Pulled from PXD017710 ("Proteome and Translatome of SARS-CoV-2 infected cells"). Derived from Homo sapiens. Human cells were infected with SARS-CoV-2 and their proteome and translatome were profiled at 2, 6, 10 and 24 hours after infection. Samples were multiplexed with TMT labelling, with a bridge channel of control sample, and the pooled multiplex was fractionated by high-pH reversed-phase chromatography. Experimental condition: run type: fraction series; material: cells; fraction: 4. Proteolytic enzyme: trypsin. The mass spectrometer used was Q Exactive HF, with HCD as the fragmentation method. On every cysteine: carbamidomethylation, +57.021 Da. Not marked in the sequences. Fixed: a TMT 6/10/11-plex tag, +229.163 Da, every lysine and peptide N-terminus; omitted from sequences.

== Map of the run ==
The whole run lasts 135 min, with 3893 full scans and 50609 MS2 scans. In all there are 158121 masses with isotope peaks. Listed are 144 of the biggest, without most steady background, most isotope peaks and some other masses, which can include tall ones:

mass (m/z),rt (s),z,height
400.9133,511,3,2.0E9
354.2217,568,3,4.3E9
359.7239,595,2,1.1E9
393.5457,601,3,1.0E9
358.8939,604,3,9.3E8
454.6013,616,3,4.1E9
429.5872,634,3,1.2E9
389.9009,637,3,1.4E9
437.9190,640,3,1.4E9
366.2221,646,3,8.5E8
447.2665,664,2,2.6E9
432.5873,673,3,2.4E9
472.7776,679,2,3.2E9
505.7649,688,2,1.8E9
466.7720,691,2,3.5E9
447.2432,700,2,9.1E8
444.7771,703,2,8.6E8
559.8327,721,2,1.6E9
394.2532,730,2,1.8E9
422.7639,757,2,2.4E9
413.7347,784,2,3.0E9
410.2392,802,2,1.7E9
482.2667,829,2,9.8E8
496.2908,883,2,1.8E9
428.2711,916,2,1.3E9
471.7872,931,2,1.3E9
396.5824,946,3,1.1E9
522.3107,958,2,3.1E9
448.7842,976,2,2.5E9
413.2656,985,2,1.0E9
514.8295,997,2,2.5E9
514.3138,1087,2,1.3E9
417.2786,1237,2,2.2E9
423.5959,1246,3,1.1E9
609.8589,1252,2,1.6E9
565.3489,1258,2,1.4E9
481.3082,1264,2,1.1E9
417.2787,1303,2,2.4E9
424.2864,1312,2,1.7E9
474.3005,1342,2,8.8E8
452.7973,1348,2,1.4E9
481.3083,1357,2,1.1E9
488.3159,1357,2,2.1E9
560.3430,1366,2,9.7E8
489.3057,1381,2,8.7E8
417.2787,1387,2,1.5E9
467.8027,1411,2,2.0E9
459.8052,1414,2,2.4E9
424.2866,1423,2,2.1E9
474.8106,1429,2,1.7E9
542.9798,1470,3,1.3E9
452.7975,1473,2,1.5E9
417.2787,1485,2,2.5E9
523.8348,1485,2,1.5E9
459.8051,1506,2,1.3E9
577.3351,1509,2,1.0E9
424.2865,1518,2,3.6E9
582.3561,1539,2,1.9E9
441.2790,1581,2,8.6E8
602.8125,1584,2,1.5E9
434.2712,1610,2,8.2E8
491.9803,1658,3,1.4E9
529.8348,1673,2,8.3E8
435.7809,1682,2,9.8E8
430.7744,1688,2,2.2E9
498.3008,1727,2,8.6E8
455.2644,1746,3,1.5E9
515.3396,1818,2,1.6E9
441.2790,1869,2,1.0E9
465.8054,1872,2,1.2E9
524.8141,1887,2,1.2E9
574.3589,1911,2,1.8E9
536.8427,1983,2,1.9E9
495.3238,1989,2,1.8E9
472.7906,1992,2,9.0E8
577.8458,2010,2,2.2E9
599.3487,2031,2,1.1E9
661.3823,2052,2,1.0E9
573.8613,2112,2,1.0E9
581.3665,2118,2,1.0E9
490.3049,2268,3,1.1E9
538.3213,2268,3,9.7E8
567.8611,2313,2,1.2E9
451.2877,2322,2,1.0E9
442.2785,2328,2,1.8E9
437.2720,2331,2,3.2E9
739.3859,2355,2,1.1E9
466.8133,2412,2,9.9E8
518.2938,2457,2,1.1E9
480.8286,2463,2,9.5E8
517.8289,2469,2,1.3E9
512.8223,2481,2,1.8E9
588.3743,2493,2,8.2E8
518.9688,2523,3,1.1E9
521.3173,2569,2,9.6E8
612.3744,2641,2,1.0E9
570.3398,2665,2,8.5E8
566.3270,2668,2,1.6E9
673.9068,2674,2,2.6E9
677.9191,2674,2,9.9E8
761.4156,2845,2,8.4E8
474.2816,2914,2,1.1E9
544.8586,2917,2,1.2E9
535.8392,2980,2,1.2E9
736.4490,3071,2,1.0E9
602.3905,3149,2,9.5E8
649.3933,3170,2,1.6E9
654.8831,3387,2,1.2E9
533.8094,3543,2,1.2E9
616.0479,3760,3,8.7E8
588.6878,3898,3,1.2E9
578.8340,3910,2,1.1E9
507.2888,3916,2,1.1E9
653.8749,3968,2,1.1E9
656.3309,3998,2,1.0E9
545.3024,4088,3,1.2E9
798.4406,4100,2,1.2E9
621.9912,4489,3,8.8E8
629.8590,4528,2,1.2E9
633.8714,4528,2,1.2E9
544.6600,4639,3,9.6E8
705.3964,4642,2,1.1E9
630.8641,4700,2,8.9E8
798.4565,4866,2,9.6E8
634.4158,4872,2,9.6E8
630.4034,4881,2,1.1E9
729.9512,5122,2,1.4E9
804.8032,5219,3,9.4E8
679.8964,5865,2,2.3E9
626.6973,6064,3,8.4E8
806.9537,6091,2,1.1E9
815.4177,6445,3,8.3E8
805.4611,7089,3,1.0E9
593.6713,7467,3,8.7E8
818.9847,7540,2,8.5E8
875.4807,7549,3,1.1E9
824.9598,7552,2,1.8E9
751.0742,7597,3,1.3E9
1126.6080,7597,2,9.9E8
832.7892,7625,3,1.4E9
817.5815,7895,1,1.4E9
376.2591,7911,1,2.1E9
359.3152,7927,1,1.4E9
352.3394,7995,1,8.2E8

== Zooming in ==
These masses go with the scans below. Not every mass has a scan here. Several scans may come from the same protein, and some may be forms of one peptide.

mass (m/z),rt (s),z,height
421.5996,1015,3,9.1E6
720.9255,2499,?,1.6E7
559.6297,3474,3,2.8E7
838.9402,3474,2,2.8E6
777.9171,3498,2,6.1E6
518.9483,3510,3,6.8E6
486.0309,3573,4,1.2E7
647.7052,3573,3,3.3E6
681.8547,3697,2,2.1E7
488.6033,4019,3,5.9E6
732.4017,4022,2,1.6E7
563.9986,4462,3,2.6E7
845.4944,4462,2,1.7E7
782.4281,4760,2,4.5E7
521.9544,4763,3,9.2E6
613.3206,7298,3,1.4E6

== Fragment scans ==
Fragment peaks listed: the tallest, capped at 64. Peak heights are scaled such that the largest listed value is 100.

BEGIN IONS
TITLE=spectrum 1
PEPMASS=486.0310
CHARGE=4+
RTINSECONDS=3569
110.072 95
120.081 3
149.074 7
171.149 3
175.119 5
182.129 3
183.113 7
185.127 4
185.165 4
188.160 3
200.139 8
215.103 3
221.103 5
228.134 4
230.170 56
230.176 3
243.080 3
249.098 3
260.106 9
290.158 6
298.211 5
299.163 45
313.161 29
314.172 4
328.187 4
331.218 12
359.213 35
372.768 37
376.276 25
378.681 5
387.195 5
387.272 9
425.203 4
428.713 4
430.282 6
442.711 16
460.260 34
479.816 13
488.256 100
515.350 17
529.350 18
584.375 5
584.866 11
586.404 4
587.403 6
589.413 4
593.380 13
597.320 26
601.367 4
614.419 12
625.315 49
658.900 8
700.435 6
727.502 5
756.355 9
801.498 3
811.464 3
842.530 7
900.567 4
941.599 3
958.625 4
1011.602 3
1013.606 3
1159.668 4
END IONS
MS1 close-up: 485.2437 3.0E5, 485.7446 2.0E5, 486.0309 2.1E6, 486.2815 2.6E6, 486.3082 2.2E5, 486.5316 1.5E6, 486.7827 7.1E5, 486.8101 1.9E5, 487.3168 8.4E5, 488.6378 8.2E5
What each peak is:
376.276 → y1
372.768 → y4++
430.282 → y5++
958.625 → y6
479.816 → y6++
529.350 → y7++
593.380 → y8++
658.900 → y9++
359.213 → b1
488.256 → b2
625.315 → b3
313.161 → b3++
756.355 → b4
378.681 → b4++
442.711 → b5++
515.350 → y2-NH3
614.419 → y3-NH3
727.502 → y4-NH3
842.530 → y5-NH3
941.599 → y6-NH3
584.375 → y8-H2O++
584.866 → y8-NH3++
331.218 → a1
460.260 → a2
597.320 → a3
200.139 → internal-QV-CO
215.103 → internal-VD
228.134 → internal-QV
260.106 → internal-MQ
314.172 → internal-VVD
328.187 → internal-VDL
110.072 → imm. H
230.170 → cleaved tag
Putative peptide: EEHMQVVDLVRK (confidence 99%)

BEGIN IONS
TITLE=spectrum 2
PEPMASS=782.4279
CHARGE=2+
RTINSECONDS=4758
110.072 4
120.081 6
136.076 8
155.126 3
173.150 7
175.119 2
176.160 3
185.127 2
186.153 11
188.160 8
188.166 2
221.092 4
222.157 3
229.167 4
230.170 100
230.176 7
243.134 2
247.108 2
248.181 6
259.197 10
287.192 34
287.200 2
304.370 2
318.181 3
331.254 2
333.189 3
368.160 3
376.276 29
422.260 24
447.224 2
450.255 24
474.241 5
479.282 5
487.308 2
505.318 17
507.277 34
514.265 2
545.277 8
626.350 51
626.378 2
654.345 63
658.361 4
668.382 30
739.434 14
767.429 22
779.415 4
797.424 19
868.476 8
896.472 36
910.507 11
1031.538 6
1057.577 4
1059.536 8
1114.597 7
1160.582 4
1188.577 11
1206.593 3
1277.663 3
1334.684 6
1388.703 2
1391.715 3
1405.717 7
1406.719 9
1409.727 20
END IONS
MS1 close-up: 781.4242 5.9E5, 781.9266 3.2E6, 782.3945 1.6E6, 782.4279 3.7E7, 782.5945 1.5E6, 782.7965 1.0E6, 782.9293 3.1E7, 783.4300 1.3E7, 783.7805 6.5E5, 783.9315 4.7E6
What each peak is:
376.276 → y1
505.318 → y2
668.382 → y3
797.424 → y4
910.507 → y5
1057.577 → y6
1114.597 → y7
1277.663 → y8
287.192 → b1
450.255 → b2
507.277 → b3
654.345 → b4
767.429 → b5
896.472 → b6
1059.536 → b7
1188.577 → b8
487.308 → y2-H2O
779.415 → y4-H2O
259.197 → a1
422.260 → a2
479.282 → a3
626.350 → a4
739.434 → a5
868.476 → a6
1031.538 → a7
1160.582 → a8
221.092 → internal-YG
243.134 → internal-IE
318.181 → internal-GFI
368.160 → internal-YGF
447.224 → internal-GFIE
120.081 → imm. F
136.076 → imm. Y
230.170 → cleaved tag
Putative peptide: GYGFIEYEK (confidence 99%)

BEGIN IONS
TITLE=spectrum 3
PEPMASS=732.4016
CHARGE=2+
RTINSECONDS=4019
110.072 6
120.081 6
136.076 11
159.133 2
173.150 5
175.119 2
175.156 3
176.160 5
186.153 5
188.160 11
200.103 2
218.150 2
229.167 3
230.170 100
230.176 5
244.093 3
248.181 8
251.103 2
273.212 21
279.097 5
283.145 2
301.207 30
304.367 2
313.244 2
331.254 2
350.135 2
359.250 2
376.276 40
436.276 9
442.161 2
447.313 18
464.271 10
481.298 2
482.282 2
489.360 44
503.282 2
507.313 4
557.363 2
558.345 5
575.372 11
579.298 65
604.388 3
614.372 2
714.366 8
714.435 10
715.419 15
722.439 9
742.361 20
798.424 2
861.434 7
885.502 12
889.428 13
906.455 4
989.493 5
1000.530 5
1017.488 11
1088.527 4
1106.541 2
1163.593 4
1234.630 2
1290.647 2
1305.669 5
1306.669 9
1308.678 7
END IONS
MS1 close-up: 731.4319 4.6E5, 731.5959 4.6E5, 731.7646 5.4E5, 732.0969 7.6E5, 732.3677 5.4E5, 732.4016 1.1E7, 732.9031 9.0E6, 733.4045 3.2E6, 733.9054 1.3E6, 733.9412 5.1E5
What each peak is:
376.276 → y1
447.313 → y2
575.372 → y3
722.439 → y4
885.502 → y5
1000.530 → y6
1163.593 → y7
301.207 → b1
464.271 → b2
579.298 → b3
742.361 → b4
889.428 → b5
1017.488 → b6
1088.527 → b7
359.250 → y1-NH3
557.363 → y3-H2O
558.345 → y3-NH3
273.212 → a1
436.276 → a2
714.366 → a4
861.434 → a5
989.493 → a6
200.103 → internal-QA
251.103 → internal-YD-CO
279.097 → internal-YD
442.161 → internal-YDY
120.081 → imm. F
136.076 → imm. Y
230.170 → cleaved tag
Putative peptide: AYDYFQAK (confidence 99%)

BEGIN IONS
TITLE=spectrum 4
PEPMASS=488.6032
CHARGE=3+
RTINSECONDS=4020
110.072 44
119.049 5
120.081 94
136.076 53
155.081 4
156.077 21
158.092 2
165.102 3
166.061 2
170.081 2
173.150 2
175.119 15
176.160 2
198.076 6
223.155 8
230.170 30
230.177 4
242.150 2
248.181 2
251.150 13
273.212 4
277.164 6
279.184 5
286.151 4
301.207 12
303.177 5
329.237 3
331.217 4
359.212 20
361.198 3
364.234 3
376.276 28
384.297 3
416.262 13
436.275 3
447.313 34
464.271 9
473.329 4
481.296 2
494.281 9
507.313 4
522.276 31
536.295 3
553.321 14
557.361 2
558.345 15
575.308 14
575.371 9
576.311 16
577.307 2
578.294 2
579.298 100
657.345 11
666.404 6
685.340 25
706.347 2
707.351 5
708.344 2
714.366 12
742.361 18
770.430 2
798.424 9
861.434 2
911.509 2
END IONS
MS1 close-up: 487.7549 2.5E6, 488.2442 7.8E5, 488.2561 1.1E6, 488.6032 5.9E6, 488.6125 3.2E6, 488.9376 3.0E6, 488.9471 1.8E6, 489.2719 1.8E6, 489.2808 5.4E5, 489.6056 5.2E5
The same neutral mass as scan 3, in a different charge state and at about the same time. The peaks in common include scan 3's b1, b2, b3, b4, y1, y2 and y3.
What each peak is:
376.276 → y1
447.313 → y2
575.371 → y3
301.207 → b1
464.271 → b2
579.298 → b3
742.361 → b4
557.361 → y3-H2O
558.345 → y3-NH3
273.212 → a1
436.275 → a2
714.366 → a4
120.081 → imm. F
136.076 → imm. Y
230.170 → cleaved tag
Putative peptide: AYDYFQAK (confidence 99%)
Further peaks fit a co-eluting peptide: EYYLLHLQR/3 at m/z 488.61, with y1 175.119, y2 303.177, y3 416.262, b2 522.276, y4 553.321, y5 666.404, b3 685.340, b4 798.424, b5 911.509

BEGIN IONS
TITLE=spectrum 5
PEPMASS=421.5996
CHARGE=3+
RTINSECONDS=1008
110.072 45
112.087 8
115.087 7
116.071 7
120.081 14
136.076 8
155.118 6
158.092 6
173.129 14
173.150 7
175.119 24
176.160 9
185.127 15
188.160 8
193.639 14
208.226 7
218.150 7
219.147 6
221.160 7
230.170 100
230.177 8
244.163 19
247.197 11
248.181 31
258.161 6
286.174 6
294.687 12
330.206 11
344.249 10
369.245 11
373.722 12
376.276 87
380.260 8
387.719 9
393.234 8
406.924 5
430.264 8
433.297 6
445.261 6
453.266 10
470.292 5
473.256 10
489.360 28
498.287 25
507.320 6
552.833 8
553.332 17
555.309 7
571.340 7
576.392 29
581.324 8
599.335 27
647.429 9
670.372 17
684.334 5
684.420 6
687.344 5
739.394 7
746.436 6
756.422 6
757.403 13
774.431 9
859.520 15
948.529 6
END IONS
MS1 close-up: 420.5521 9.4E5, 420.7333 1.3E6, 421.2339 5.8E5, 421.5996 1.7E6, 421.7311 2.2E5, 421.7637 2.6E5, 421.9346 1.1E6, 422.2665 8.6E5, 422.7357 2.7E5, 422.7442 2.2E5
What each peak is:
376.276 → y1
489.360 → y2
576.392 → y3
647.429 → y4
193.639 → b1++
258.161 → b2++
774.431 → b5
387.719 → b5++
498.287 → b2-NH3
599.335 → b3-NH3
670.372 → b4-NH3
756.422 → b5-H2O
757.403 → b5-NH3
746.436 → a5
112.087 → imm. R-NH3
230.170 → cleaved tag
Putative peptide: RETASLK (confidence 99%)

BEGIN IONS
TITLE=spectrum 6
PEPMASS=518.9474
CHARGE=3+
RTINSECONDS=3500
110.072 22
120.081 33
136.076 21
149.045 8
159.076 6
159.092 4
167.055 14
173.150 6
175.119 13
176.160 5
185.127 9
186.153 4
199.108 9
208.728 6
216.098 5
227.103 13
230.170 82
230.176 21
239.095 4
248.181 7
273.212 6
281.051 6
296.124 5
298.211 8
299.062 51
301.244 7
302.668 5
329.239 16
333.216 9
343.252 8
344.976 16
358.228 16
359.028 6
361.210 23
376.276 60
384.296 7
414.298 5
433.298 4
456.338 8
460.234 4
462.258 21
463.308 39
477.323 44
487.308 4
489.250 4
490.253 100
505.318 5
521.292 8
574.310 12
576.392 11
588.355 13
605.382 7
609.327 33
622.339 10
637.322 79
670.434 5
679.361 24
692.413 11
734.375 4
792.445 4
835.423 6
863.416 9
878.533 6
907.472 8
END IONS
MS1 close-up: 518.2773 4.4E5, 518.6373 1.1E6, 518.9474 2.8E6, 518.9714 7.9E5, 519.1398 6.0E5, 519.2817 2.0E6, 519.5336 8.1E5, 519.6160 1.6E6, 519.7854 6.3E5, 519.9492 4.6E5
What each peak is:
376.276 → y1
477.323 → y2
605.382 → y3
692.413 → y4
361.210 → b1
490.253 → b2
637.322 → b3
734.375 → b4
863.416 → b5
588.355 → y3-NH3
333.216 → a1
462.258 → a2
609.327 → a3
835.423 → a5
199.108 → internal-PE-CO
216.098 → internal-SQ
227.103 → internal-PE
120.081 → imm. F
230.170 → cleaved tag
Putative peptide: MEFPESQTK (confidence 99%)

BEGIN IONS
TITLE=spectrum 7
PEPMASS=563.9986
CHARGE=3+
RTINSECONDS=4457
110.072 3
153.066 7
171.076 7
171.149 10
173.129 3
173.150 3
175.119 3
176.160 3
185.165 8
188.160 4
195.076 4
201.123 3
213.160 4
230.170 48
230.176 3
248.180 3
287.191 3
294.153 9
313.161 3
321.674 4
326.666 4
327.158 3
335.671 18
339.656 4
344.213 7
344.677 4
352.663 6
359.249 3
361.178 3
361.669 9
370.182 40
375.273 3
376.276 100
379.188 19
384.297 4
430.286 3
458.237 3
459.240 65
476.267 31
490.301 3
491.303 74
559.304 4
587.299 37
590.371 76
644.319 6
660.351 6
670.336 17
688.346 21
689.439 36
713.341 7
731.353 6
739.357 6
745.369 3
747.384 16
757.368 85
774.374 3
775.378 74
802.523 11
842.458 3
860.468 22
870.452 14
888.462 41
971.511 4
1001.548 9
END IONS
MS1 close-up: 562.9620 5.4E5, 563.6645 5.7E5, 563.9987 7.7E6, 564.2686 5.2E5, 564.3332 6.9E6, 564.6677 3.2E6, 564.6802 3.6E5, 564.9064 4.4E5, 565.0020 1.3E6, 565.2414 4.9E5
What each peak is:
376.276 → y1
491.303 → y2
590.371 → y3
689.439 → y4
802.523 → y5
287.191 → b1
344.213 → b2
459.240 → b3
587.299 → b4
688.346 → b5
775.378 → b6
888.462 → b7
1001.548 → b8
359.249 → y1-NH3
670.336 → b5-H2O
757.368 → b6-H2O
870.452 → b7-H2O
559.304 → a4
660.351 → a5
747.384 → a6
860.468 → a7
173.129 → internal-SL-CO
185.165 → internal-LV-CO
201.123 → internal-SL
213.160 → internal-LV
230.170 → cleaved tag
Putative peptide: GGDQTSLLVVDK (confidence 99%)

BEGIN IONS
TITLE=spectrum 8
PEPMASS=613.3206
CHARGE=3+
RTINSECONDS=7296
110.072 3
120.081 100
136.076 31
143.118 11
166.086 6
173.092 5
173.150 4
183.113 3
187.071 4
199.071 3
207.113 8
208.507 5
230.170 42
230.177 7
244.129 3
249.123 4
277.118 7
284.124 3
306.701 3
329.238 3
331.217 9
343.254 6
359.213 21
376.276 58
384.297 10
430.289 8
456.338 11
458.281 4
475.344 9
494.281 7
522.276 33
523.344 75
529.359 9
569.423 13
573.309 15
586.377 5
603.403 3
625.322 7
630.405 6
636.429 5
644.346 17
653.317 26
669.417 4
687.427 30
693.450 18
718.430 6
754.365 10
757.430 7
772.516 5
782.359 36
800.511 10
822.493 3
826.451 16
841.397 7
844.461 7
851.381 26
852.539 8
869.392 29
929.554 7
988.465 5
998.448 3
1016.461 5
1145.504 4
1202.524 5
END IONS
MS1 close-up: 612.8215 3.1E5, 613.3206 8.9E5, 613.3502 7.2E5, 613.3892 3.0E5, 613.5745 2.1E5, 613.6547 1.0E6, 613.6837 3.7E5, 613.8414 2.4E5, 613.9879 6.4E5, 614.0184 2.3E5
What each peak is:
376.276 → y1
523.344 → y2
636.429 → y3
693.450 → y4
822.493 → y5
359.213 → b1
522.276 → b2
653.317 → b3
782.359 → b4
869.392 → b5
1016.461 → b6
1145.504 → b7
1202.524 → b8
851.381 → b5-H2O
998.448 → b6-H2O
331.217 → a1
494.281 → a2
625.322 → a3
754.365 → a4
841.397 → a5
988.465 → a6
187.071 → internal-EG
249.123 → internal-FE-CO
277.118 → internal-FE
120.081 → imm. F
136.076 → imm. Y
230.170 → cleaved tag
Putative peptide: EYMESFEGIFK (confidence 99%)
Further peaks fit a co-eluting peptide: VEDALSYLDQVK/3 at m/z 613.35, with b2 458.281, y2 475.344, b3 573.309, y3 603.403, b4 644.346, y4 718.430, b5 757.430, b6 844.461

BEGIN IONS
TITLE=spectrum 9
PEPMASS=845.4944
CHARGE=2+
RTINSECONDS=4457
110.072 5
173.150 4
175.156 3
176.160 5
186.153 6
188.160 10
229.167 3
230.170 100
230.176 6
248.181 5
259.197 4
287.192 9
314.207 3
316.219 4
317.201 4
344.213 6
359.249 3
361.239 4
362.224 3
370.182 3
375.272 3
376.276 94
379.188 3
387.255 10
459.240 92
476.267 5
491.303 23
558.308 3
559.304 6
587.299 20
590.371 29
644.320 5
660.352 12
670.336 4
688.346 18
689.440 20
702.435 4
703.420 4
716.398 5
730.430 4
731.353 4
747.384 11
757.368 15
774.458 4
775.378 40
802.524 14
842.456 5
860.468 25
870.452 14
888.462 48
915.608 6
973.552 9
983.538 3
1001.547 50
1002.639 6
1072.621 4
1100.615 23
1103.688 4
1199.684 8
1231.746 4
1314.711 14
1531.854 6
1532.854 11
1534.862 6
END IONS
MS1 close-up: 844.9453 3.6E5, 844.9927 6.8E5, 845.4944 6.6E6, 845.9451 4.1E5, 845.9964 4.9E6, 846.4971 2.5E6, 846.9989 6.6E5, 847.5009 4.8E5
Same neutral mass as scan 7, in a different charge state and at about the same time. Shared peaks include that scan's b6, b7, b8, y1, y2, y3, y4 and y5.
What each peak is:
376.276 → y1
491.303 → y2
590.371 → y3
689.440 → y4
802.524 → y5
915.608 → y6
1002.639 → y7
1103.688 → y8
1231.746 → y9
287.192 → b1
344.213 → b2
459.240 → b3
587.299 → b4
688.346 → b5
775.378 → b6
888.462 → b7
1001.547 → b8
1100.615 → b9
1199.684 → b10
1314.711 → b11
359.249 → y1-NH3
670.336 → b5-H2O
757.368 → b6-H2O
870.452 → b7-H2O
983.538 → b8-H2O
259.197 → a1
316.219 → a2
559.304 → a4
660.352 → a5
747.384 → a6
860.468 → a7
973.552 → a8
1072.621 → a9
314.207 → internal-SLL
230.170 → cleaved tag
Putative peptide: GGDQTSLLVVDK (confidence 99%)

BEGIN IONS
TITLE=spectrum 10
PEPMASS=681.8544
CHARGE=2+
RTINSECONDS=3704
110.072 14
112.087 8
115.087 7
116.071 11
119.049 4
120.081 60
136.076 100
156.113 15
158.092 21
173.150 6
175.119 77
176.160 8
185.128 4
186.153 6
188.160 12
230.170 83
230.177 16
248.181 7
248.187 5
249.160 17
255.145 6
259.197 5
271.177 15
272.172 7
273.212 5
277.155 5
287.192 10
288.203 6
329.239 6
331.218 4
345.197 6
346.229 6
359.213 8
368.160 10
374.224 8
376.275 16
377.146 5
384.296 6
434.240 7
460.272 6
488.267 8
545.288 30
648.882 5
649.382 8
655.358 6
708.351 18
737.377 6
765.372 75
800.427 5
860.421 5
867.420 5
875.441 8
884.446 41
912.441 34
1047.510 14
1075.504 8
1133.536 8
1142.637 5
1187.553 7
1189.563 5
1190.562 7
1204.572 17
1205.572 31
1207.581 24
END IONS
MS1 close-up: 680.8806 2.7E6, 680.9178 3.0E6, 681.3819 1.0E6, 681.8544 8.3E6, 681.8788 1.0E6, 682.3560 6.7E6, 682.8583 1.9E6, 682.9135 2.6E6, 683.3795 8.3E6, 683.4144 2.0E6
What each peak is:
175.119 → y1
288.203 → y2
655.358 → y5
875.441 → y7
287.192 → b1
374.224 → b2
488.267 → b3
545.288 → b4
708.351 → b5
765.372 → b6
912.441 → b7
1075.504 → b8
158.092 → y1-NH3
271.177 → y2-NH3
434.240 → y3-NH3
259.197 → a1
346.229 → a2
460.272 → a3
737.377 → a6
884.446 → a7
1047.510 → a8
249.160 → internal-YL-CO
277.155 → internal-YL
368.160 → internal-YGF
112.087 → imm. R-NH3
120.081 → imm. F
136.076 → imm. Y
230.170 → cleaved tag
Putative peptide: GSNGYGFYLR (confidence 99%)

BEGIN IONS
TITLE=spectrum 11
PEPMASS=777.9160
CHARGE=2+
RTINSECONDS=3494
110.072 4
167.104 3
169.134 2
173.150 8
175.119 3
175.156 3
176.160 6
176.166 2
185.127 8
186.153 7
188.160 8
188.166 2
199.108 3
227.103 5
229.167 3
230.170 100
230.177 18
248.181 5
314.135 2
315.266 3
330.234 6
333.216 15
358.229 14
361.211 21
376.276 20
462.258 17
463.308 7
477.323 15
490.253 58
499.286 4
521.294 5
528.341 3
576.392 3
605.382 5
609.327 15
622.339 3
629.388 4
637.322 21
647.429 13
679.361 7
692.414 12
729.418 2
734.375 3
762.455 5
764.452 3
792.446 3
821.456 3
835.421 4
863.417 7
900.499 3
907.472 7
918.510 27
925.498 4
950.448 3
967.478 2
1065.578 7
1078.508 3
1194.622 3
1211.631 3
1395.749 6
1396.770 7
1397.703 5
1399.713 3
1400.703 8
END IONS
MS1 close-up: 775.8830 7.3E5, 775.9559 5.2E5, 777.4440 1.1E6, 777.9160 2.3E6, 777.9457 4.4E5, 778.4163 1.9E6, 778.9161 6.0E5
Same neutral mass as scan 6, at another charge and at about the same time. Shared peaks include that scan's b2, b3, b4, b5, y1, y2, y3 and y4.
What each peak is:
376.276 → y1
477.323 → y2
605.382 → y3
692.414 → y4
821.456 → y5
918.510 → y6
1065.578 → y7
1194.622 → y8
361.211 → b1
490.253 → b2
637.322 → b3
734.375 → b4
863.417 → b5
950.448 → b6
1078.508 → b7
900.499 → y6-H2O
333.216 → a1
462.258 → a2
609.327 → a3
835.421 → a5
199.108 → internal-PE-CO
227.103 → internal-PE
314.135 → internal-PES
230.170 → cleaved tag
Putative peptide: MEFPESQTK (confidence 99%)

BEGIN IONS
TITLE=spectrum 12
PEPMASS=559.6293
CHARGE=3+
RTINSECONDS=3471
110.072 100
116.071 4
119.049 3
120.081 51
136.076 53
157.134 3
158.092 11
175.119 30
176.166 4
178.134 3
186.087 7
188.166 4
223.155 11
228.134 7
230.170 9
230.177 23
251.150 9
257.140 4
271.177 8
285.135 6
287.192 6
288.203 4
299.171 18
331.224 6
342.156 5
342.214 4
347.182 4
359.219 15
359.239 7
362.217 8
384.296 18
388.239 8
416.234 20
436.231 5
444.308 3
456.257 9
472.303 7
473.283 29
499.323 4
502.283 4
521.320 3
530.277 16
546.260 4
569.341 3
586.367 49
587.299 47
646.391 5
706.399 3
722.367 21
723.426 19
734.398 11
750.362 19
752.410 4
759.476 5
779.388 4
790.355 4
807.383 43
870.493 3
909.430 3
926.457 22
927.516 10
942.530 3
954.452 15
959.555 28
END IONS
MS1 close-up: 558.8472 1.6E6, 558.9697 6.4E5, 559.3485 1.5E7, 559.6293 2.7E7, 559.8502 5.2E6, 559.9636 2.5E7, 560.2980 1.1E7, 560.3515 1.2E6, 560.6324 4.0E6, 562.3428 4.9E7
What each peak is:
175.119 → y1
288.203 → y2
359.239 → y3
473.283 → y4
586.367 → y5
723.426 → y6
362.217 → y6++
870.493 → y7
927.516 → y8
287.192 → b1
416.234 → b2
530.277 → b3
587.299 → b4
750.362 → b5
807.383 → b6
954.452 → b7
546.260 → b8++
158.092 → y1-NH3
271.177 → y2-NH3
342.214 → y3-NH3
456.257 → y4-NH3
569.341 → y5-NH3
706.399 → y6-NH3
790.355 → b6-NH3
388.239 → a2
502.283 → a3
722.367 → a5
779.388 → a6
926.457 → a7
186.087 → internal-NA
223.155 → internal-HL-CO
228.134 → internal-LN
251.150 → internal-HL
257.140 → internal-FH-CO
285.135 → internal-FH
299.171 → internal-LNA
342.156 → internal-GFH
436.231 → internal-HLNA
110.072 → imm. H
120.081 → imm. F
136.076 → imm. Y
230.170 → cleaved tag
Putative peptide: GENGYGFHLNAIR (confidence 99%)

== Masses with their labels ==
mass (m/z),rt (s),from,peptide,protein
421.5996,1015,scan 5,RETASLK,PDZK1 (or a close relative)
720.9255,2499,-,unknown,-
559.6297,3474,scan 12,GENGYGFHLNAIR,PDZK1 (or a close relative)
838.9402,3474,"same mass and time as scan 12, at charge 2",GENGYGFHLNAIR,PDZK1 (or a close relative)
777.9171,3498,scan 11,MEFPESQTK,CWC22
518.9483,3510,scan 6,MEFPESQTK,CWC22
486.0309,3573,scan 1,EEHMQVVDLVRK,PDZK1
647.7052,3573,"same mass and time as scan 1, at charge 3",EEHMQVVDLVRK,PDZK1
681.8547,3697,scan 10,GSNGYGFYLR,PDZK1 (or a close relative)
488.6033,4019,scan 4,AYDYFQAK,PDZK1 (or a close relative)
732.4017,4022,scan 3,AYDYFQAK,PDZK1 (or a close relative)
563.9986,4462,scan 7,GGDQTSLLVVDK,PDZK1 (or a close relative)
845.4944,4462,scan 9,GGDQTSLLVVDK,PDZK1 (or a close relative)
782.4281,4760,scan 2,GYGFIEYEK,PUF60
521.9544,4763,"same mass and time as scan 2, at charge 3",GYGFIEYEK,PUF60
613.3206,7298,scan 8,EYMESFEGIFK,CWC22

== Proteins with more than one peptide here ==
- Scans 1, 3, 4, 5, 7, 9, 10 and 12: 6 peptides of Na(+)/H(+) exchange regulatory cofactor NHE-RF3 (PDZK1, Q5T2W1). These scans cover residues 66-77, 229-235, 249-258, 311-322, 384-396 and 459-466 of its 519 residues. 5 of the peptides could also come from a close relative.
- Scans 6, 8 and 11: 2 peptides of Pre-mRNA-splicing factor CWC22 homolog (CWC22, Q9HCG8). These scans cover residues 479-487 and 520-530 of its 908 residues.